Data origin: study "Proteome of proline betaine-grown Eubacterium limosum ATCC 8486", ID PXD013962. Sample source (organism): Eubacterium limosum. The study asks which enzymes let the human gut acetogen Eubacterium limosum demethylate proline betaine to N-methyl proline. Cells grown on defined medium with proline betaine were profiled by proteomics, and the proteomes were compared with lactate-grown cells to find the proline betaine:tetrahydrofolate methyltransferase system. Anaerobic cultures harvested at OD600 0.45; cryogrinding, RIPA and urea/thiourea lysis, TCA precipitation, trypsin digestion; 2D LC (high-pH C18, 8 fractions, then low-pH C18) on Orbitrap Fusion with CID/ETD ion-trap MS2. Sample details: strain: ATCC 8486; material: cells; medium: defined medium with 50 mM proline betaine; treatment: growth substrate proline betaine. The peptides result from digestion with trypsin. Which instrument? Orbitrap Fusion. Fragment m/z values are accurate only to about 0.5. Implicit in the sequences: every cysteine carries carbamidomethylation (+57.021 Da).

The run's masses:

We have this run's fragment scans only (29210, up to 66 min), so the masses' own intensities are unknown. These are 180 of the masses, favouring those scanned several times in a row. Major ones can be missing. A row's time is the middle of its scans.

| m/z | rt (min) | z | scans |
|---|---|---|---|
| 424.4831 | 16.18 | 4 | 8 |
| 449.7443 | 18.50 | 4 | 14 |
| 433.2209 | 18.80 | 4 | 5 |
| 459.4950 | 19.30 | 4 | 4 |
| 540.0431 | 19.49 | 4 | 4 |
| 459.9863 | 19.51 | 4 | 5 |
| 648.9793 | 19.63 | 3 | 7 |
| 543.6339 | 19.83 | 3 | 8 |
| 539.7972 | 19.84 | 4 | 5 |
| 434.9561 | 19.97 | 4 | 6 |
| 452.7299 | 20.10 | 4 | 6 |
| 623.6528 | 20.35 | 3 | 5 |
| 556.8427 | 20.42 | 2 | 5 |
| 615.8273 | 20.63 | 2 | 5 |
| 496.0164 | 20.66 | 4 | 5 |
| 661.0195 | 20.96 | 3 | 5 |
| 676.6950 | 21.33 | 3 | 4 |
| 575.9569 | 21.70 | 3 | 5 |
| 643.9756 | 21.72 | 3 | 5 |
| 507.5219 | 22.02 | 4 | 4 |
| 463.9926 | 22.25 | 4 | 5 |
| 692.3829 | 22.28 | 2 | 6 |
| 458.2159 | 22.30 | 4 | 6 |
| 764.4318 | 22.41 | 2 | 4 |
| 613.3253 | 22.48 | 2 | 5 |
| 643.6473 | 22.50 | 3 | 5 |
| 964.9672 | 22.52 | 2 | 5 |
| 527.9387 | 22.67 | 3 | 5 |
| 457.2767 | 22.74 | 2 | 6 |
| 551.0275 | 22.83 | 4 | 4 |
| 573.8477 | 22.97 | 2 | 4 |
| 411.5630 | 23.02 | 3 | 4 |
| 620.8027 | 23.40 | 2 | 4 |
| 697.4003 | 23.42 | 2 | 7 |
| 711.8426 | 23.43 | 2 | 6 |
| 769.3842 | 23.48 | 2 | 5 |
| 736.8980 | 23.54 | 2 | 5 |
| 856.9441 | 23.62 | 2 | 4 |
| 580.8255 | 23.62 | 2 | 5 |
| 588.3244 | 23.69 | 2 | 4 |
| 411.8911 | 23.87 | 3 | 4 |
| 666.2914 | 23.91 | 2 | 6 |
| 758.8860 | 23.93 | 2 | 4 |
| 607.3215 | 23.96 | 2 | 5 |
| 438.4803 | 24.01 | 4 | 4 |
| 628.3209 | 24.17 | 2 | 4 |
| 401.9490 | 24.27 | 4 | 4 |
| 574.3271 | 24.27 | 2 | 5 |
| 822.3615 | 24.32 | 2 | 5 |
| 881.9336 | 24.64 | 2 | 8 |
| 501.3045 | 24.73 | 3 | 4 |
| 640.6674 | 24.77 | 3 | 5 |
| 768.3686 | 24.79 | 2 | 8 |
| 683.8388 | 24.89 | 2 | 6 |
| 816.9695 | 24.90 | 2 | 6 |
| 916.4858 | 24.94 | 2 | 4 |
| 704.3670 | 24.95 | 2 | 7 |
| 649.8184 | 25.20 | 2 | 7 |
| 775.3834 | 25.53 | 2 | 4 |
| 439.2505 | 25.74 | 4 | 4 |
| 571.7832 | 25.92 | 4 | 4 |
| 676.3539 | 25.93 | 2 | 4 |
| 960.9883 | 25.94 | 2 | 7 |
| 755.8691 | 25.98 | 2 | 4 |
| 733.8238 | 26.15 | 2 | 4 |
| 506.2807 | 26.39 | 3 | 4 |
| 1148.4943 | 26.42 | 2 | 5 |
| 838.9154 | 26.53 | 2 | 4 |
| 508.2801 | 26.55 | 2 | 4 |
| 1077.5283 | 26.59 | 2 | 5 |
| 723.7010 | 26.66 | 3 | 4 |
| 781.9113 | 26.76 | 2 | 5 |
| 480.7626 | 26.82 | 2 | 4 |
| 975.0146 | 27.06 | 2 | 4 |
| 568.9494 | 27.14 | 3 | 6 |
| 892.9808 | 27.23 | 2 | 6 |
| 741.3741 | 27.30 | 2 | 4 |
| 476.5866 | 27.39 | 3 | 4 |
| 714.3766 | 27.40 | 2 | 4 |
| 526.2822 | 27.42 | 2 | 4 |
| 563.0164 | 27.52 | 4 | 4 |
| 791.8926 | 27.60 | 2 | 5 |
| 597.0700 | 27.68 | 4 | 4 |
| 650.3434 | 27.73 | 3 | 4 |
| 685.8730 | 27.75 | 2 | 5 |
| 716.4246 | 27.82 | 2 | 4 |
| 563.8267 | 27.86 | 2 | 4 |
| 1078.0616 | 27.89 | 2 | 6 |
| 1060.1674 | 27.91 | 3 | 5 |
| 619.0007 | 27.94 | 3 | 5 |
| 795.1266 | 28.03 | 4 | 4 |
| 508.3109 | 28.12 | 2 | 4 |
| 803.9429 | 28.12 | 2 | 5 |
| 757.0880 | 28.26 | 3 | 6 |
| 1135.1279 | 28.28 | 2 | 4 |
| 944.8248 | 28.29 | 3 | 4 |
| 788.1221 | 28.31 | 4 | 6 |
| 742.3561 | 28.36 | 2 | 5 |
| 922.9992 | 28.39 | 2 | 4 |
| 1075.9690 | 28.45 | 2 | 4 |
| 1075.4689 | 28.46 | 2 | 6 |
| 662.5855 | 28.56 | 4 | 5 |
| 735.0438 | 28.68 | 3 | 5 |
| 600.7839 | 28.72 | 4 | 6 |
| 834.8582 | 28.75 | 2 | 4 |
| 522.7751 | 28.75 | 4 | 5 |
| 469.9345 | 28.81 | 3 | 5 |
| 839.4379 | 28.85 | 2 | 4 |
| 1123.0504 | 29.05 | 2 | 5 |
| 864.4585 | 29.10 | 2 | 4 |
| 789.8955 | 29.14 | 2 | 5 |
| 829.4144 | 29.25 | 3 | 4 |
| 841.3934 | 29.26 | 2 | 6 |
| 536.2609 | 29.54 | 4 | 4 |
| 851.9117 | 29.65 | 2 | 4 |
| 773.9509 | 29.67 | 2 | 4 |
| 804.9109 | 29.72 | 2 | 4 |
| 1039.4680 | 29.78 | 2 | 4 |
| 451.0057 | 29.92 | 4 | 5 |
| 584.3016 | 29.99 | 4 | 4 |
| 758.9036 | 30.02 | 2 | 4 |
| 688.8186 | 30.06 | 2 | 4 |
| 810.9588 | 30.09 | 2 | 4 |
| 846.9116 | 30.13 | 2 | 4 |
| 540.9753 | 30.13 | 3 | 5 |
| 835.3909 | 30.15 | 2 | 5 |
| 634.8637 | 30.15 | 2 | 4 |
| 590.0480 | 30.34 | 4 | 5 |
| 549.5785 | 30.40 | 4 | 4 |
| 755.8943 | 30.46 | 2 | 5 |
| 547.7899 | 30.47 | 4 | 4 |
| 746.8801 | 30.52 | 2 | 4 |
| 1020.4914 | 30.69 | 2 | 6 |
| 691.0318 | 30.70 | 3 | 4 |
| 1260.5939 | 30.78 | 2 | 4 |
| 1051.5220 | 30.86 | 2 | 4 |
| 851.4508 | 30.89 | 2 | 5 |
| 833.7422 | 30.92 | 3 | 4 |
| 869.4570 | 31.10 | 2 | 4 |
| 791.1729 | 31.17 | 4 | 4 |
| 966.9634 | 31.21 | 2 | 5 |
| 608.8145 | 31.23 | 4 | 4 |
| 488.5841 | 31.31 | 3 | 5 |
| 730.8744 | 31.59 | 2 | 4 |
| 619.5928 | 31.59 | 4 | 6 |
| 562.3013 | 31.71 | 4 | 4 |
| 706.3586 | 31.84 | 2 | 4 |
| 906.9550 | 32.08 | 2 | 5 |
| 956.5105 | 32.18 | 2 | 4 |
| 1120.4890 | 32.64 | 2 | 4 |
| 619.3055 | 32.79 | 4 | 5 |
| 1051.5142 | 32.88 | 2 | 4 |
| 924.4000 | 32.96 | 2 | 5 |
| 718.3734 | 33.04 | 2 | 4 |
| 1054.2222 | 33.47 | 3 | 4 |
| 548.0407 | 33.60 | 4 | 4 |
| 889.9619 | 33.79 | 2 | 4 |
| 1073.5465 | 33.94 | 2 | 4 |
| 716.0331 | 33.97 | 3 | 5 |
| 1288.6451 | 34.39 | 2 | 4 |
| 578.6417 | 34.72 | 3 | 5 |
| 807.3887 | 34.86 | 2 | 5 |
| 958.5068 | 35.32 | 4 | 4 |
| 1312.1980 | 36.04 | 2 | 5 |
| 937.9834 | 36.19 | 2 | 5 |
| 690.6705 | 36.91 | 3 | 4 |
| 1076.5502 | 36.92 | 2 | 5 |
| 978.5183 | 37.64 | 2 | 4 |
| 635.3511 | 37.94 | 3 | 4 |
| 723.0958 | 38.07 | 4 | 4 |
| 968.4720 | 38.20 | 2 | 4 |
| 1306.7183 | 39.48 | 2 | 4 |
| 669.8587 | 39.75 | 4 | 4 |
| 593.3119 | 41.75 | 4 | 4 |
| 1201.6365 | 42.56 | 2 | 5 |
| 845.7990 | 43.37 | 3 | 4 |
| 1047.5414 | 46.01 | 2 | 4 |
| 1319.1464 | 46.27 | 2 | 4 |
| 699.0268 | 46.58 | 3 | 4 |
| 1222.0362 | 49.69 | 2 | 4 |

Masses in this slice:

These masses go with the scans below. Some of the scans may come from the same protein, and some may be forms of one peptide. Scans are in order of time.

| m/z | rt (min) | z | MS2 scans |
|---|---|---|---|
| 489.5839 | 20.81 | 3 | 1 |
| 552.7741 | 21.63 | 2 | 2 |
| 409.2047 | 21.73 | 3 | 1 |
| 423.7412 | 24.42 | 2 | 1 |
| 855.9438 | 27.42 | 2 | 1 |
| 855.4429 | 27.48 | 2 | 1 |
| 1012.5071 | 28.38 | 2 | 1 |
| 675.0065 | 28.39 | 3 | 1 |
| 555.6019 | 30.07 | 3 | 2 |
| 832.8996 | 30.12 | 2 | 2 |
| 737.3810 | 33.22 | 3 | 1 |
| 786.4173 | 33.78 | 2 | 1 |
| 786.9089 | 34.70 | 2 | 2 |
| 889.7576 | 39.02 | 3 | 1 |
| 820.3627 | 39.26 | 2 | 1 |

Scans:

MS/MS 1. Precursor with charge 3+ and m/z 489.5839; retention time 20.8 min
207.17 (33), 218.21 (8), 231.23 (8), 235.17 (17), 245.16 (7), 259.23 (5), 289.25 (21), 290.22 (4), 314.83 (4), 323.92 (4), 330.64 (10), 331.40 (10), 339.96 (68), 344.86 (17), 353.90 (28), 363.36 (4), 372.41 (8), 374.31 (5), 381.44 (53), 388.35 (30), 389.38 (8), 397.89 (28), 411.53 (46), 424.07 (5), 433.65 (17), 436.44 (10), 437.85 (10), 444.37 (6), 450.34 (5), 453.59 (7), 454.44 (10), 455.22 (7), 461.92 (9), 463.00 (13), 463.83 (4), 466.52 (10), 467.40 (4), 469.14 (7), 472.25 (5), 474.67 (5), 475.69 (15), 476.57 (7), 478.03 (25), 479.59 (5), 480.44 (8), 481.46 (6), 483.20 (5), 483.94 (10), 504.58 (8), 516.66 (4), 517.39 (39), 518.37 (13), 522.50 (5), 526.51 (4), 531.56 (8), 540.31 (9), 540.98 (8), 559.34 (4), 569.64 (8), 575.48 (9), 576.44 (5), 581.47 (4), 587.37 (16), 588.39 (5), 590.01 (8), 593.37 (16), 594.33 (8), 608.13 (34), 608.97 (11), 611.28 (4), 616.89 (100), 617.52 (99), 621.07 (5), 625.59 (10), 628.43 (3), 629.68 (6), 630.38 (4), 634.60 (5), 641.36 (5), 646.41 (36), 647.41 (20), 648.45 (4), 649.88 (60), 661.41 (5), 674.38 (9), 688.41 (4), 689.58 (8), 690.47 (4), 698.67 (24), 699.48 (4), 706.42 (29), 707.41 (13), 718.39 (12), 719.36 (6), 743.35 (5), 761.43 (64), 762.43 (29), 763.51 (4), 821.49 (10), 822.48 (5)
Call: AYKETLDEEVAAK, 0.99
Protein: N5-carboxyaminoimidazole ribonucleotide mutase (purE, A0A0U3EGU2)
Peak labels: y2+ 218.21 | y3+ 289.25 | y4+ 388.35 | y5+ 517.39 | y6+ 646.41 | y7+ 761.43 | y7++ 381.44 | y8++ 437.85 | y11++ 616.89 | y12++ 698.67 | b2+ 235.17 | b5+ 593.37 | b6+ 706.42 | b6++ 353.90 | b7+ 821.49 | b7++ 411.53 | b8++ 475.69 | b9++ 540.31 | b10++ 590.01 | b11++ 625.59 | b6-H2O++ 344.86 | a2+ 207.17 | precursor-H2O+++ 483.94 | y4+ iso1 389.38 | y5+ iso1 518.37 | b5+ iso1 594.33 | y6+ iso1 647.41 | b6+ iso1 707.41 | y7+ iso1 762.43 | b7+ iso1 822.48

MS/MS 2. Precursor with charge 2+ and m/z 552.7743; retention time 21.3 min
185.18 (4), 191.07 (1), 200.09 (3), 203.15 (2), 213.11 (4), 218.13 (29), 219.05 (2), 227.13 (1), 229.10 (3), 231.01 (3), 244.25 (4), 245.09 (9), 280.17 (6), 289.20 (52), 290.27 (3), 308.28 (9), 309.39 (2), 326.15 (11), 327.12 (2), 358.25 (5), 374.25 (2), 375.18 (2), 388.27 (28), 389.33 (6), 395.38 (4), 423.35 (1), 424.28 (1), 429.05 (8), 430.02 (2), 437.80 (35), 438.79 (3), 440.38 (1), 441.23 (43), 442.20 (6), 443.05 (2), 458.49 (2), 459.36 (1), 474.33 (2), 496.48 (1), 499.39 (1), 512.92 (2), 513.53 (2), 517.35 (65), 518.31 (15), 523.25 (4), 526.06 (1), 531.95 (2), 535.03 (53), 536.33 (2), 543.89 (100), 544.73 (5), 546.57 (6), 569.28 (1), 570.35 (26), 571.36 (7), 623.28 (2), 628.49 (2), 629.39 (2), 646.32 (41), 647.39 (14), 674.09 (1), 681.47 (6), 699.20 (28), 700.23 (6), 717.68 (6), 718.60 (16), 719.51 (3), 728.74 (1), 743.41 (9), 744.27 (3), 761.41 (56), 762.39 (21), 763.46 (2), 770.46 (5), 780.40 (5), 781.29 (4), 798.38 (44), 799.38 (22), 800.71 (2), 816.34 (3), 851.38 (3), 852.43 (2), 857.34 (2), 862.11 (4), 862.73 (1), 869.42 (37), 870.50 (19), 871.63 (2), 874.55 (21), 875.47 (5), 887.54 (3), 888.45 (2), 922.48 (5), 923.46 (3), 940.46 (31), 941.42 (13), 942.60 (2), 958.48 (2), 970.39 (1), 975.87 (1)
Compared with scan 1, the neutral mass is about 362.20 Da lighter. Shared peaks include that scan's y2+, y3+, y4+, y5+, y6+, y7+ and y8++.
Call: ETLDEEVAAK, 0.99
Protein: N5-carboxyaminoimidazole ribonucleotide mutase (purE, A0A0U3EGU2)
Peak labels: y2+ 218.13 | y3+ 289.20 | y4+ 388.27 | y5+ 517.35 | y6+ 646.32 | y7+ 761.41 | y8+ 874.55 | y8++ 437.80 | b7+ 816.34 | b8+ 887.54 | y2-H2O+ 200.09 | y7-H2O+ 743.41 | b2-H2O+ 213.11 | b3-H2O+ 326.15 | b4-H2O+ 441.23 | b5-H2O+ 570.35 | b6-H2O+ 699.20 | b7-H2O+ 798.38 | b8-H2O+ 869.42 | b9-H2O+ 940.46 | precursor-H2O++ 543.89 | y4+ iso1 389.33 | y5+ iso1 518.31 | b5-H2O+ iso1 571.36 | y6+ iso1 647.39 | b6-H2O+ iso1 700.23 | y7+ iso1 762.39 | b7-H2O+ iso1 799.38 | b8-H2O+ iso1 870.50 | y8+ iso1 875.47 | b9-H2O+ iso1 941.42

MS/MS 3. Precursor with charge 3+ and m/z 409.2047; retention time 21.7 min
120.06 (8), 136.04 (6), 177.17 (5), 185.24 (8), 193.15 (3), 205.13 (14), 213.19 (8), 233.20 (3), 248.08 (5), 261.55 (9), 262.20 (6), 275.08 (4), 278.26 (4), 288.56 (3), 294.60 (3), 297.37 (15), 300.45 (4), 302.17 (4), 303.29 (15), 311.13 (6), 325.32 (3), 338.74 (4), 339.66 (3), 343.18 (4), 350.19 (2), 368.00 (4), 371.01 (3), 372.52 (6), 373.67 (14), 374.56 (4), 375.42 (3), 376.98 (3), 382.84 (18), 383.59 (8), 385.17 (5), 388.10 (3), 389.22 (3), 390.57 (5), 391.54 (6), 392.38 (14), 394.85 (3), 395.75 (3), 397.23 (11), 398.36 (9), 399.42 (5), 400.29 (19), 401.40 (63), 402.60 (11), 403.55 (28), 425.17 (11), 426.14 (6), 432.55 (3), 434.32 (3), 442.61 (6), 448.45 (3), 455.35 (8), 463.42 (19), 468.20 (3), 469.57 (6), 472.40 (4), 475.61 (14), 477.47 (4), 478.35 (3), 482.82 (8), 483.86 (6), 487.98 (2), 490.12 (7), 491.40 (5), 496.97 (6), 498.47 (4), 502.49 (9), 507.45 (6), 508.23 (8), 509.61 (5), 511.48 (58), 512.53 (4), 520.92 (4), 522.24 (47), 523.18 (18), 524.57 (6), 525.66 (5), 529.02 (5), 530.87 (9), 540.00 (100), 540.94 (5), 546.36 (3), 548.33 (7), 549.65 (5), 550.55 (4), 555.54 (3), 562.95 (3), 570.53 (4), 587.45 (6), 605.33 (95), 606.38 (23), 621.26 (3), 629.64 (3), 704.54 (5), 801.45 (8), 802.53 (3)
Call: FGGYPVGYHTK, 0.99
Protein: CoA transferase (B2M23_10465, A0AAC9QUI0)
Peak labels: y2+ 248.08 | y3+ 385.17 | y4+ 548.33 | y5+ 605.33 | y5++ 303.29 | y7+ 801.45 | y7++ 401.40 | y9++ 511.48 | y10++ 540.00 | b2+ 205.13 | b4+ 425.17 | b5+ 522.24 | b5++ 261.55 | b6+ 621.26 | y7-H2O++ 392.38 | y9-H2O++ 502.49 | y10-H2O++ 530.87 | a4+ 397.23 | precursor-H2O+++ 403.55 | imm(Y) 136.04 | b5+ iso1 523.18 | y5+ iso1 606.38 | y7+ iso1 802.53

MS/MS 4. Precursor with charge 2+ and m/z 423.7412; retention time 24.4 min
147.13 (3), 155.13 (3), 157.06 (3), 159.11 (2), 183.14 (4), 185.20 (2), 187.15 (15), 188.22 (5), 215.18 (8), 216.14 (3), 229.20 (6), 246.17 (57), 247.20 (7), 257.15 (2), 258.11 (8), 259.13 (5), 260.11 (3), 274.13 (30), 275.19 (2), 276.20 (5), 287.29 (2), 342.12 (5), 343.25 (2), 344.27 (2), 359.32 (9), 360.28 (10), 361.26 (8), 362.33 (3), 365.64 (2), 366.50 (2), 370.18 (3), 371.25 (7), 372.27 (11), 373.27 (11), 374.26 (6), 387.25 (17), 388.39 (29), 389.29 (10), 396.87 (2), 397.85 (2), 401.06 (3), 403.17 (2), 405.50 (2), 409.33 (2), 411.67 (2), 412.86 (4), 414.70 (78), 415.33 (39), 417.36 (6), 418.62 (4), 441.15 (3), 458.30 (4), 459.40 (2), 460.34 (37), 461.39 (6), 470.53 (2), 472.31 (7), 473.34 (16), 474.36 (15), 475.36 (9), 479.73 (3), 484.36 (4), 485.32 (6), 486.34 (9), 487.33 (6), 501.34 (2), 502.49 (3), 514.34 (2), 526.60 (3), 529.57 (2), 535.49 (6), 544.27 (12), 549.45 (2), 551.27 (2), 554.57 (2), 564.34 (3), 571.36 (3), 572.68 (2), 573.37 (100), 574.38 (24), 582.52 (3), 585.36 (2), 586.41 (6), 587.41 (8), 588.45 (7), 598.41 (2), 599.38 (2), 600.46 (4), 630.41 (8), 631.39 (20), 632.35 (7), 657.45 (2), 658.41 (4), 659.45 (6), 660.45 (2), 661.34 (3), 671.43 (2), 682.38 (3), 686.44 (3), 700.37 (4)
Call: CLIALEK, 0.99
Protein: N5-carboxyaminoimidazole ribonucleotide mutase (purE, A0A0U3EGU2)
Peak labels: y1+ 147.13 | y2+ 276.20 | y3+ 389.29 | y4+ 460.34 | y5+ 573.37 | y6+ 686.44 | b2+ 274.13 | b3+ 387.25 | b4+ 458.30 | b5+ 571.36 | b6+ 700.37 | y3-H2O+ 371.25 | y3-NH3+ 372.27 | b6-H2O+ 682.38 | a2+ 246.17 | a3+ 359.32 | precursor-H2O++ 414.70 | b4+ iso1 459.40 | y4+ iso1 461.39 | y5+ iso1 574.38

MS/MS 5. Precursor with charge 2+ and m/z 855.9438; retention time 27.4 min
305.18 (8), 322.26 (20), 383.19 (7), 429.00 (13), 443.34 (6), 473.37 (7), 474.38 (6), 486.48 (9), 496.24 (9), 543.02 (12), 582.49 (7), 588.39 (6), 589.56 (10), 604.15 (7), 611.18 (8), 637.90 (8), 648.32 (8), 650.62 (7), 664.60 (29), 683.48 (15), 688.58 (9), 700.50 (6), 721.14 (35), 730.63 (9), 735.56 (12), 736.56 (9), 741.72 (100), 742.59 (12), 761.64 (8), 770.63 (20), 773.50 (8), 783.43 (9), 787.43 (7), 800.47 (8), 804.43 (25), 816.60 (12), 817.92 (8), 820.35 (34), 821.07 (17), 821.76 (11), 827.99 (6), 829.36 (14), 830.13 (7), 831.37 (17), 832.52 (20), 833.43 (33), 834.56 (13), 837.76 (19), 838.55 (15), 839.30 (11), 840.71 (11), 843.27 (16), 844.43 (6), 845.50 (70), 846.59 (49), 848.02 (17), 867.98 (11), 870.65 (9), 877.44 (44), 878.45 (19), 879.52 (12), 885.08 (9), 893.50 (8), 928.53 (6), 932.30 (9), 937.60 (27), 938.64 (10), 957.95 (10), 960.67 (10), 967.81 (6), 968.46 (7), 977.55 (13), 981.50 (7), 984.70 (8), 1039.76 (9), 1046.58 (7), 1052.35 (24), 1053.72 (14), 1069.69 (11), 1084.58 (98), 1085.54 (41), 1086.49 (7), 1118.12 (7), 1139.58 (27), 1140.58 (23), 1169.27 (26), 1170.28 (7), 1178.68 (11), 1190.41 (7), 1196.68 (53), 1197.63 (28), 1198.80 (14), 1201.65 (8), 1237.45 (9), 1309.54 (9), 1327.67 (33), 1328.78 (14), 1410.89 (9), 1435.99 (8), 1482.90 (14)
Call: VAVIMGSDSDFDVVKK with an M+1 precursor, 0.99
Protein: N5-carboxyaminoimidazole ribonucleotide mutase (purE, A0A0U3EGU2)
Peak labels: y4+ 473.37 | y5+ 588.39 | y6+ 735.56 | y8+ 937.60 | y10+ 1139.58 | y11+ 1196.68 | y12+ 1327.67 | y12++ 664.60 | y13++ 721.14 | y14++ 770.63 | b4+ 383.19 | b8+ 773.50 | b12+ 1237.45 | b5-H2O+ 496.24 | a5+ 486.48 | y7-H2O+ or a9+ 832.52 | y8+ iso1 938.64 | y10+ iso1 1140.58 | y11+ iso1 1197.63 | y12+ iso1 1328.78

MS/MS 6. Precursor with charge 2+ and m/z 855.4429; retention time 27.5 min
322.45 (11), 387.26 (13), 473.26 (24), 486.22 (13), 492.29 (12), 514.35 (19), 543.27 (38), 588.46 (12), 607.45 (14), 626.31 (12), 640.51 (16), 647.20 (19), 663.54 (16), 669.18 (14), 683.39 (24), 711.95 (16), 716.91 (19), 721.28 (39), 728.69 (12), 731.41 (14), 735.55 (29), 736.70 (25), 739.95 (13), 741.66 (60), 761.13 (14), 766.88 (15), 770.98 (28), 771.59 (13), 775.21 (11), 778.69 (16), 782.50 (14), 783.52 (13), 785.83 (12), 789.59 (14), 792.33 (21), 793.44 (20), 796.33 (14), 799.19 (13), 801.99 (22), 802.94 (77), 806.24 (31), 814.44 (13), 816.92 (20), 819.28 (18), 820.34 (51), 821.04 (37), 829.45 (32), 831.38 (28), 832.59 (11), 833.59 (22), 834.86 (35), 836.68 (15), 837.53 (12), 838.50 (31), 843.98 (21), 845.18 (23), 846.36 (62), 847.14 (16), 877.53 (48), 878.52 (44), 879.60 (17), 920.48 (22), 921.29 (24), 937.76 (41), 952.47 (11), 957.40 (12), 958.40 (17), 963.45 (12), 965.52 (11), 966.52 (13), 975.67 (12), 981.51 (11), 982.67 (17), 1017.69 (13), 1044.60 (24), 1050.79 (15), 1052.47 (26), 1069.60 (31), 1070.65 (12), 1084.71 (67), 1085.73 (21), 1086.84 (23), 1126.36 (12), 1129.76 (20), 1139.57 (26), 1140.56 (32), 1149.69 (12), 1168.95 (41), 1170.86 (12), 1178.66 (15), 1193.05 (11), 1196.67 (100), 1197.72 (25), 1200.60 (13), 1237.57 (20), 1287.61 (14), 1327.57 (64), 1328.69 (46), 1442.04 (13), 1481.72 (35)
Call: VAVIMGSDSDFDVVKK, 0.99
Protein: N5-carboxyaminoimidazole ribonucleotide mutase (purE, A0A0U3EGU2)
Peak labels: y4+ 473.26 | y5+ 588.46 | y6+ 735.55 | y8+ 937.76 | y9+ 1052.47 | y10+ 1139.57 | y11+ 1196.67 | y12+ 1327.57 | y13++ 721.28 | y15++ 806.24 | b5+ 514.35 | b10+ 975.67 | b12+ 1237.57 | y11-H2O+ 1178.66 | b7-H2O+ 640.51 | precursor-H2O++ 846.36 | y11+ iso1 1197.72 | y12+ iso1 1328.69

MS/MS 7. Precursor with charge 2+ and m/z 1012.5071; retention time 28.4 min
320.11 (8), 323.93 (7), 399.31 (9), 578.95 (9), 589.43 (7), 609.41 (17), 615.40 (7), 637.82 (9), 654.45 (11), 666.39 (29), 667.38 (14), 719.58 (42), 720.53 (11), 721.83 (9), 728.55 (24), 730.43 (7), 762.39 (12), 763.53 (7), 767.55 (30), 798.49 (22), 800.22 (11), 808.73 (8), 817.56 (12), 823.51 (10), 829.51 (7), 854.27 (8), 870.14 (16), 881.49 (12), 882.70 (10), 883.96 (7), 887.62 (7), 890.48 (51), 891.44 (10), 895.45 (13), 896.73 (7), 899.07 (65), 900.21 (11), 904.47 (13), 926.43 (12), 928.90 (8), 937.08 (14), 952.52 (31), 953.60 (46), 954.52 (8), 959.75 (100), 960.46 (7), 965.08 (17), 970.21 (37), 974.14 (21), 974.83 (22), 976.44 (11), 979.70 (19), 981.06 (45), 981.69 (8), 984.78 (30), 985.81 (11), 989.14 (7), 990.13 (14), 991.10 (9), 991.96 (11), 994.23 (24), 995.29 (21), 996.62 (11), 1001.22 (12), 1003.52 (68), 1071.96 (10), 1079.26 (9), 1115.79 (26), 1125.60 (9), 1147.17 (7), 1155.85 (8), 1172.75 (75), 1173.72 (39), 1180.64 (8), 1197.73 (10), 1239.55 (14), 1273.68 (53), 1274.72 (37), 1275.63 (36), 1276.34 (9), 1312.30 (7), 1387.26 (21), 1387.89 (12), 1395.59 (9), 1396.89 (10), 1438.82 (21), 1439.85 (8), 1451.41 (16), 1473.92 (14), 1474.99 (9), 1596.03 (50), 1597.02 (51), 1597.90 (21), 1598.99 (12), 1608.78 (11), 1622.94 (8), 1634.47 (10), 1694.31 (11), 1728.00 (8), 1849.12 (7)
Call: LIYCSLTGYGQTGPLSHR with an M+1 precursor, 0.99
Protein: CoA transferase (B2M23_10465, A0AAC9QUI0)
Peak labels: y3+ 399.31 | y5+ 609.41 | y6+ 666.39 | y7+ 767.55 | y8+ 895.45 | y9+ 952.52 | y10+ 1115.79 | y11+ 1172.75 | y12+ 1273.68 | y14+ 1473.92 | y15++ 817.56 | y16++ 899.07 | b17+ 1849.12 | b8-H2O+ 890.48 | a7+ 823.51 | y6+ iso1 667.38 | b8-H2O+ iso1 891.44 | y11+ iso1 1173.72 | y12+ iso1 1274.72 | y14+ iso1 1474.99

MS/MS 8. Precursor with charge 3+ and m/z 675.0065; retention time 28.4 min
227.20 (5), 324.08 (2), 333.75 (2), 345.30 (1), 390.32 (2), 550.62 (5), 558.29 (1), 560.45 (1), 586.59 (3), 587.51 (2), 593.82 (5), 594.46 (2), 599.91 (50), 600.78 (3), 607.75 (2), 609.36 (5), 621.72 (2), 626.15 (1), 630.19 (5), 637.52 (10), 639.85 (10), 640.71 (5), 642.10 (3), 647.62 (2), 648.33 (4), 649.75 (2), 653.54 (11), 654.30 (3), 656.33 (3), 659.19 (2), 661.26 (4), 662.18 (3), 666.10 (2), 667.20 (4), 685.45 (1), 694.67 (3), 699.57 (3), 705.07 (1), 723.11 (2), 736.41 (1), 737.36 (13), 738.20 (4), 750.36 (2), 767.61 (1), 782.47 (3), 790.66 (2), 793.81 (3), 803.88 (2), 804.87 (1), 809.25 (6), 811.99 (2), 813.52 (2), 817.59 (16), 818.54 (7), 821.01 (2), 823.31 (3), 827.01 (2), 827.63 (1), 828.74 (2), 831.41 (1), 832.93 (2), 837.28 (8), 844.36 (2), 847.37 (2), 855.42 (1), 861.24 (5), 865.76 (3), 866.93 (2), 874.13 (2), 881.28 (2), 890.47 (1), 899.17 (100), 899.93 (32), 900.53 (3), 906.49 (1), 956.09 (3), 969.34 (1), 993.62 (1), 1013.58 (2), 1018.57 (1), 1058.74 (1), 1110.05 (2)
Call: LIYCSLTGYGQTGPLSHR, 0.99
Protein: CoA transferase (B2M23_10465, A0AAC9QUI0)
Peak labels: y14++ 737.36 | y15++ 817.59 | y16++ 899.17 | y16+++ 599.91 | b2+ 227.20 | b3+ 390.32 | y12++ or b5+ 637.52

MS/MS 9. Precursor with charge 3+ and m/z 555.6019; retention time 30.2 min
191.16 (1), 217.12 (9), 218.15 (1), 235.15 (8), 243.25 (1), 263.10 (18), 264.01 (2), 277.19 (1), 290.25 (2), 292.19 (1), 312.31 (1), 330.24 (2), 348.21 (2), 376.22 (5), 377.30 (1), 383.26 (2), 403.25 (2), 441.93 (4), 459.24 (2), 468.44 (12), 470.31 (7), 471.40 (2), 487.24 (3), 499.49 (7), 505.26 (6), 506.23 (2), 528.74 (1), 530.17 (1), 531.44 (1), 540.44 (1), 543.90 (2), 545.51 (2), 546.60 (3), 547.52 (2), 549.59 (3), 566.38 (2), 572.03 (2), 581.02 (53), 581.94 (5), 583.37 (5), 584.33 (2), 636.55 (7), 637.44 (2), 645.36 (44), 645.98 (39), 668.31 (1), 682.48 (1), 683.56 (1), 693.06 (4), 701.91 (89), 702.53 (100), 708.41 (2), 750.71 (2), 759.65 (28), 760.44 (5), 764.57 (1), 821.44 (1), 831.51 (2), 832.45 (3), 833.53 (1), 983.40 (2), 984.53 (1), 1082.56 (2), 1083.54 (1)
Call: FDIEYDAEVISAHR, 0.99
Protein: N5-carboxyaminoimidazole ribonucleotide mutase (purE, A0A0U3EGU2)
Peak labels: y4+ 470.31 | y5+ 583.37 | y8++ 441.93 | y9++ 499.49 | y10++ 581.02 | y11++ 645.36 | y12++ 701.91 | y12+++ 468.44 | y13++ 759.65 | b2+ 263.10 | b3+ 376.22 | b4+ 505.26 | b8+ 983.40 | b9+ 1082.56 | y12-H2O++ 693.06 | b4-H2O+ 487.24 | a2+ 235.15 | precursor-H2O+++ 549.59 | b3+ iso1 377.30 | y4+ iso1 471.40 | b4+ iso1 506.23 | y5+ iso1 584.33 | b8+ iso1 984.53 | b9+ iso1 1083.54

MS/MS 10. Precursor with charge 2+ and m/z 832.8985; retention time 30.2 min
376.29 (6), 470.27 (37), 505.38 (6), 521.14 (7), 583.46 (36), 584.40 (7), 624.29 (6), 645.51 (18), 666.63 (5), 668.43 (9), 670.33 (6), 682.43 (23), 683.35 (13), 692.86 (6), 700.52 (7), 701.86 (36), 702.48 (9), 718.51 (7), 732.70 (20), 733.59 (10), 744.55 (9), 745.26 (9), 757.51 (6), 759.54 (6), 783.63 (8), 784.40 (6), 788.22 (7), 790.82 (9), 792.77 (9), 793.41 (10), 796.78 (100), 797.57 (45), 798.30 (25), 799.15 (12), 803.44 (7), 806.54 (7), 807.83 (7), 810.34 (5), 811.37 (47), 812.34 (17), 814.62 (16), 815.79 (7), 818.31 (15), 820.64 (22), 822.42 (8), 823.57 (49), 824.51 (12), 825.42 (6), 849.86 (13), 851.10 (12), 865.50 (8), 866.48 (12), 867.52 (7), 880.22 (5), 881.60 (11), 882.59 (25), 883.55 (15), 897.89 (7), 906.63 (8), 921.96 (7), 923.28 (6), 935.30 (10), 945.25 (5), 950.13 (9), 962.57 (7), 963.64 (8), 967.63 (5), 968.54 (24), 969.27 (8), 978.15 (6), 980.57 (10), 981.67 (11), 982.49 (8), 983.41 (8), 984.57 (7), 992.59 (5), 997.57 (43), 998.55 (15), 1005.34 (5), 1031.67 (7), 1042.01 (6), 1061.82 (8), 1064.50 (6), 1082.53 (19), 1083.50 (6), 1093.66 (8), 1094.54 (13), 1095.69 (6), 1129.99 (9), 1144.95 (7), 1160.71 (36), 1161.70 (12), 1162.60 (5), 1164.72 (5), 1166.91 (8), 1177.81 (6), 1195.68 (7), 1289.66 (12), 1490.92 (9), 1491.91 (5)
The same neutral mass as scan 9, in a different charge state and at about the same time. Recurring here: that scan's b3+, b4+, b9+, y4+, y5+, y11++, y12++ and y13++.
Call: FDIEYDAEVISAHR, 0.99
Protein: N5-carboxyaminoimidazole ribonucleotide mutase (purE, A0A0U3EGU2)
Peak labels: y4+ 470.27 | y5+ 583.46 | y6+ 682.43 | y7+ 811.37 | y8+ 882.59 | y9+ 997.57 | y10+ 1160.71 | y11+ 1289.66 | y11++ 645.51 | y12++ 701.86 | y13++ 759.54 | b3+ 376.29 | b4+ 505.38 | b5+ 668.43 | b9+ 1082.53 | b10+ 1195.68 | y8-NH3+ 865.50 | y9-NH3+ 980.57 | b9-H2O+ 1064.50 | precursor-H2O++ 823.57 | y5+ iso1 584.40 | y6+ iso1 683.35 | y7+ iso1 812.34 | y8+ iso1 883.55 | y9+ iso1 998.55 | b9+ iso1 1083.50 | y10+ iso1 1161.70

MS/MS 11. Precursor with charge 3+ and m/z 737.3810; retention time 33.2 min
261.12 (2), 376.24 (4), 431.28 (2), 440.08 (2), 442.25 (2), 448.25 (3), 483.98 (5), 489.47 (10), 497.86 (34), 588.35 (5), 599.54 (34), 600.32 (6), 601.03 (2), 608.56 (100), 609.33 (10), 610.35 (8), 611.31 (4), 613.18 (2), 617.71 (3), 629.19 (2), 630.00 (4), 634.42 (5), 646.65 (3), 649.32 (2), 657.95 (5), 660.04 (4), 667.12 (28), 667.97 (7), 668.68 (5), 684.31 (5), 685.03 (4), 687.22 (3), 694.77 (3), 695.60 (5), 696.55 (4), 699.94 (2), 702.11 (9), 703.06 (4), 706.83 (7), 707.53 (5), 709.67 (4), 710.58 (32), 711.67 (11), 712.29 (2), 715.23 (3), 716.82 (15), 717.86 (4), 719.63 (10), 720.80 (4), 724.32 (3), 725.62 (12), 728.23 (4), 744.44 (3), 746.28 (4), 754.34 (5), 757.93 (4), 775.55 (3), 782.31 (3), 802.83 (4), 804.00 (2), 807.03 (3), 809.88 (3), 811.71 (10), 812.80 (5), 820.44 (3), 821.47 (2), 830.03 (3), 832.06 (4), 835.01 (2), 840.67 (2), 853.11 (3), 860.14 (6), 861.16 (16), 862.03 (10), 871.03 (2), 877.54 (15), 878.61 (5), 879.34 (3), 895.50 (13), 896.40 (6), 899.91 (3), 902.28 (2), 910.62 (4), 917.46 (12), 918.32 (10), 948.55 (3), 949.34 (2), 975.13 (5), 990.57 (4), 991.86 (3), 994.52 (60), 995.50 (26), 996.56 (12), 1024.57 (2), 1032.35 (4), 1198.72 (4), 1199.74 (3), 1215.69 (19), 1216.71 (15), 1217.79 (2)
Call: not identified

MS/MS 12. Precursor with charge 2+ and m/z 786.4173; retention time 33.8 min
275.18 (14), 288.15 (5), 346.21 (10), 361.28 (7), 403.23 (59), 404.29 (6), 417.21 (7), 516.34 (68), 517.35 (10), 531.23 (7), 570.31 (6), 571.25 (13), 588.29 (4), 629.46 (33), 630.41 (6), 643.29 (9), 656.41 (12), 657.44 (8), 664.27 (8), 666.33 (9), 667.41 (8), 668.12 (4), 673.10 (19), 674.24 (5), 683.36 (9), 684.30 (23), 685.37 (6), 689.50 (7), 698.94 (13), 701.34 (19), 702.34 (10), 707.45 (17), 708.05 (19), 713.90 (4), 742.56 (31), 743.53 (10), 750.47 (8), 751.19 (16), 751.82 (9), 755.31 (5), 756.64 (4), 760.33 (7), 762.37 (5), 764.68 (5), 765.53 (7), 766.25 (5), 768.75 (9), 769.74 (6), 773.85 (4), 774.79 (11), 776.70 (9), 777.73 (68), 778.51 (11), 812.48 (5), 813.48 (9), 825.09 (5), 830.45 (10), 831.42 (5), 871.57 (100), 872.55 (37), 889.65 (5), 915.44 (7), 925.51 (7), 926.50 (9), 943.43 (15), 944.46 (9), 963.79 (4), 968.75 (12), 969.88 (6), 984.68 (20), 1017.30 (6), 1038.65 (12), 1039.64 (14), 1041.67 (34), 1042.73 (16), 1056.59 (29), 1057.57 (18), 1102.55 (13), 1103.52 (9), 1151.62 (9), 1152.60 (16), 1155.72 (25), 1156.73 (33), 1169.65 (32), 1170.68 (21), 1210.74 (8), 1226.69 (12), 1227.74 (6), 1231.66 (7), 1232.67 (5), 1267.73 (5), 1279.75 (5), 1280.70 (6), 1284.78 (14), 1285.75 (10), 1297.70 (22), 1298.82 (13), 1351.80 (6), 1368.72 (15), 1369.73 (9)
Call: SAEENGIELIIGAAGK, 0.99
Protein: N5-carboxyaminoimidazole ribonucleotide mutase (purE, A0A0U3EGU2)
Peak labels: y3+ 275.18 | y4+ 346.21 | y5+ 403.23 | y6+ 516.34 | y7+ 629.46 | y8+ 742.56 | y9+ 871.57 | y10+ 984.68 | y11+ 1041.67 | y12+ 1155.72 | y13+ 1284.78 | y14++ 707.45 | b3+ 288.15 | b4+ 417.21 | b5+ 531.23 | b6+ 588.29 | b7+ 701.34 | b8+ 830.45 | b9+ 943.43 | b10+ 1056.59 | b11+ 1169.65 | b12+ 1226.69 | b13+ 1297.70 | b14+ 1368.72 | y13-NH3+ 1267.73 | b6-H2O+ 570.31 | b6-NH3+ 571.25 | b7-H2O+ 683.36 | b7-NH3+ 684.30 | b8-H2O+ 812.48 | b9-H2O+ 925.51 | b9-NH3+ 926.50 | b10-H2O+ 1038.65 | b11-H2O+ 1151.62 | b11-NH3+ 1152.60 | b13-H2O+ 1279.75 | b13-NH3+ 1280.70 | b14-NH3+ 1351.80 | a9+ 915.44 | precursor-H2O++ 777.73 | y5+ iso1 404.29 | y6+ iso1 517.35 | y7+ iso1 630.41 | b7-NH3+ iso1 685.37 | b7+ iso1 702.34 | y8+ iso1 743.53 | b8+ iso1 831.42 | y9+ iso1 872.55 | b9+ iso1 944.46 | y11+ iso1 1042.73 | b10+ iso1 1057.57 | b11+ iso1 1170.68 | b12+ iso1 1227.74 | y13+ iso1 1285.75 | b13+ iso1 1298.82 | b14+ iso1 1369.73

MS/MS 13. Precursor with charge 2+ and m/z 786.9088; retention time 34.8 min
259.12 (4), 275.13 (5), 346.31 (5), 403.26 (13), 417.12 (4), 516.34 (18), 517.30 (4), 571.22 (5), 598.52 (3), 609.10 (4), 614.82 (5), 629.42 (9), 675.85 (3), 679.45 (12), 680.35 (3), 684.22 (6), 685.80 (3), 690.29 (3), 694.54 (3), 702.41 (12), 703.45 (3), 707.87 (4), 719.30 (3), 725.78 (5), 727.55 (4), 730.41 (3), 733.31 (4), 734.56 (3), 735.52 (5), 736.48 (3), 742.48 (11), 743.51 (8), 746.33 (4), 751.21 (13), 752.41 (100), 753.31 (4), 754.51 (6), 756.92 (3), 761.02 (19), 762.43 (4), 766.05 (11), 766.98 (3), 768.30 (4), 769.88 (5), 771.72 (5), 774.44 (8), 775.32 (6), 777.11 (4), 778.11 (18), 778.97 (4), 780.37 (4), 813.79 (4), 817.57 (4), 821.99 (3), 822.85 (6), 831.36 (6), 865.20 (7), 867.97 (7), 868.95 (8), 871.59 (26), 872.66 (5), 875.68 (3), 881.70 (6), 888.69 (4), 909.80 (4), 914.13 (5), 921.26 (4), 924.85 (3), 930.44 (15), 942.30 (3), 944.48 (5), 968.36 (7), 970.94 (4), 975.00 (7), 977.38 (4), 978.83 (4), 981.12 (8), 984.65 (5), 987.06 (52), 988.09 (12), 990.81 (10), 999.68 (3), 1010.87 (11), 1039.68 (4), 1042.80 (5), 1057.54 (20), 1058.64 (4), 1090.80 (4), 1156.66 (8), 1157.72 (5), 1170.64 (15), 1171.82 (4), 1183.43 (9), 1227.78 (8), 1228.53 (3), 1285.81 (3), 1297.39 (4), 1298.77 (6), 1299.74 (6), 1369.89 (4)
Relative to scan 12, the neutral mass is about 0.98 Da heavier. The peaks in common include that scan's y3+, y4+, y5+, y6+, y7+, y8+, y9+ and y10+.
Call: SAEEN[Deamidated]GIELIIGAAGK, 0.90
Protein: N5-carboxyaminoimidazole ribonucleotide mutase (purE, A0A0U3EGU2)
Peak labels: y3+ 275.13 | y4+ 346.31 | y5+ 403.26 | y6+ 516.34 | y7+ 629.42 | y8+ 742.48 | y9+ 871.59 | y10+ 984.65 | y12+ 1156.66 | y13+ 1285.81 | b4+ 417.12 | b7+ 702.41 | b8+ 831.36 | b9+ 944.48 | b10+ 1057.54 | b11+ 1170.64 | b12+ 1227.78 | b13+ 1298.77 | b6-H2O+ 571.22 | b7-H2O+ 684.22 | precursor-H2O++ 778.11 | y6+ iso1 517.30 | b7+ iso1 703.45 | y9+ iso1 872.66 | b10+ iso1 1058.64 | y12+ iso1 1157.72 | b11+ iso1 1171.82 | b13+ iso1 1299.74

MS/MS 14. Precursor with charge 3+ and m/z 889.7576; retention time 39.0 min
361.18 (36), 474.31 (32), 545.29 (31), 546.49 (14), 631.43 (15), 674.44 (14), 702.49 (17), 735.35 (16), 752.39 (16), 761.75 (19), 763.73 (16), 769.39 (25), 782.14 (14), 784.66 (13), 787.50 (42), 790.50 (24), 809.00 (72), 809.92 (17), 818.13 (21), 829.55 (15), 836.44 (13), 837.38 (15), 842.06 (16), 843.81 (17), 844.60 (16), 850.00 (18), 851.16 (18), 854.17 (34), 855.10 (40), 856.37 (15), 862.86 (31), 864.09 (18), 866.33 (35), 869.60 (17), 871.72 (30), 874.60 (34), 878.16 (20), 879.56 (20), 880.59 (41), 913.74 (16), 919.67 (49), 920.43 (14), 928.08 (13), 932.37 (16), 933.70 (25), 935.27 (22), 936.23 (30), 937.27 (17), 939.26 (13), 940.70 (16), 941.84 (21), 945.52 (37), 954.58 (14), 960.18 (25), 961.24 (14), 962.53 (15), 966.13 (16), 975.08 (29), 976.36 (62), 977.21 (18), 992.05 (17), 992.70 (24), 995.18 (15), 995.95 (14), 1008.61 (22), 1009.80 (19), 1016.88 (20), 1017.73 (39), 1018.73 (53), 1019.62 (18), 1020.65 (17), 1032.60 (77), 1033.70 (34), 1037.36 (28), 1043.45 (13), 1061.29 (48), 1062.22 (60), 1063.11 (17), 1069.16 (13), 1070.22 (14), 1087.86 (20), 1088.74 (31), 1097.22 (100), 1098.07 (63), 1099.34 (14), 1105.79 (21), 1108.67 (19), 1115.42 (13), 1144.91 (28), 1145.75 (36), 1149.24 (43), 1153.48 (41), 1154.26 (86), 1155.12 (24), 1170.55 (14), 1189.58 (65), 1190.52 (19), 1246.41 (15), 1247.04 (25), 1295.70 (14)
Call: unassigned

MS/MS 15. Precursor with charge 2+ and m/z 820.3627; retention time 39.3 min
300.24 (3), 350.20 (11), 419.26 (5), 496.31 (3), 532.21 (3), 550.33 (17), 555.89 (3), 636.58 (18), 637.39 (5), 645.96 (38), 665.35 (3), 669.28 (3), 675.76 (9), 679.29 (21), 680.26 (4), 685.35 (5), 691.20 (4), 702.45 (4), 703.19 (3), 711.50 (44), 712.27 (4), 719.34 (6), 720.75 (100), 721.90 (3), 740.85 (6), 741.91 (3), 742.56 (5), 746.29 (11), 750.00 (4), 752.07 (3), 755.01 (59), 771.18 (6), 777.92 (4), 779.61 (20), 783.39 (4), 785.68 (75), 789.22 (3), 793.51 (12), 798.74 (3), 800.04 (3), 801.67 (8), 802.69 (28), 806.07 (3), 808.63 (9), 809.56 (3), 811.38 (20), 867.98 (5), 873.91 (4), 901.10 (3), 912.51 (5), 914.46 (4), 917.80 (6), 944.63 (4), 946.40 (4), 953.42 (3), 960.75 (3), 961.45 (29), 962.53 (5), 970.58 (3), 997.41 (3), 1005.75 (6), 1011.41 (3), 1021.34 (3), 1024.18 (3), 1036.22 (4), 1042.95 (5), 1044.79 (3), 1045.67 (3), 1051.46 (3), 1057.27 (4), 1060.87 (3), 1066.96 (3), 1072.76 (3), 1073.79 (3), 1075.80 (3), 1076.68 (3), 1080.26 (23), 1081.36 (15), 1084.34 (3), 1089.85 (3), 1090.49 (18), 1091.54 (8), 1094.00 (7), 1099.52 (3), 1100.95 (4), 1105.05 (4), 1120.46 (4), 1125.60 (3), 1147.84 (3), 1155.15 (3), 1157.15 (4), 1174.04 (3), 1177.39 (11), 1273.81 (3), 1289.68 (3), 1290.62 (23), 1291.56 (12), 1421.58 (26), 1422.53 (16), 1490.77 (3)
Call: ALGCSDDEIESLMSI, 0.99
Protein: CoA transferase (B2M23_10465, A0AAC9QUI0)
Peak labels: y3+ 350.20 | y5+ 550.33 | y6+ 679.29 | b7+ 719.34 | b9+ 961.45 | b10+ 1090.49 | b11+ 1177.39 | b12+ 1290.62 | b13+ 1421.58 | precursor-H2O++ 811.38 | y6+ iso1 680.26 | b9+ iso1 962.53 | b10+ iso1 1091.54 | b12+ iso1 1291.56 | b13+ iso1 1422.53

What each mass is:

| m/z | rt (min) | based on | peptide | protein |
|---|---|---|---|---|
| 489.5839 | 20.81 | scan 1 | AYKETLDEEVAAK | purE |
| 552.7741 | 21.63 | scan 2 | ETLDEEVAAK | purE |
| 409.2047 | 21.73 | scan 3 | FGGYPVGYHTK | CoA transferase (A0AAC9QUI0) |
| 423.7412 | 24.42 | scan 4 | CLIALEK | purE |
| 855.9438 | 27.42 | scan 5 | VAVIMGSDSDFDVVKK with an M+1 precursor | purE |
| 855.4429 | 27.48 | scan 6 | VAVIMGSDSDFDVVKK | purE |
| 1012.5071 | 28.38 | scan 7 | LIYCSLTGYGQTGPLSHR with an M+1 precursor | CoA transferase (A0AAC9QUI0) |
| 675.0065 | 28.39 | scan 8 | LIYCSLTGYGQTGPLSHR | CoA transferase (A0AAC9QUI0) |
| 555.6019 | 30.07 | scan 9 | FDIEYDAEVISAHR | purE |
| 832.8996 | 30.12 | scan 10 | FDIEYDAEVISAHR | purE |
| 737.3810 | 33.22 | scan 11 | unknown | - |
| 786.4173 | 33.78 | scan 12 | SAEENGIELIIGAAGK | purE |
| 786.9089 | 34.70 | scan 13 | SAEEN[Deamidated]GIELIIGAAGK | purE |
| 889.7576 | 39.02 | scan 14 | unknown | - |
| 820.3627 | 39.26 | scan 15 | ALGCSDDEIESLMSI | CoA transferase (A0AAC9QUI0) |

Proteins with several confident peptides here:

- Scans 1, 2, 4, 5, 6, 9, 10, 12 and 13: 6 peptides of N5-carboxyaminoimidazole ribonucleotide mutase (purE, A0A0U3EGU2). These scans cover residues 4-40, 51-66 and 142-154 of its 164 residues.
- Scans 3, 7, 8 and 15: 3 peptides of CoA transferase (B2M23_10465, A0AAC9QUI0). These scans cover residues 127-144, 370-380 and 385-399 of its 399 residues.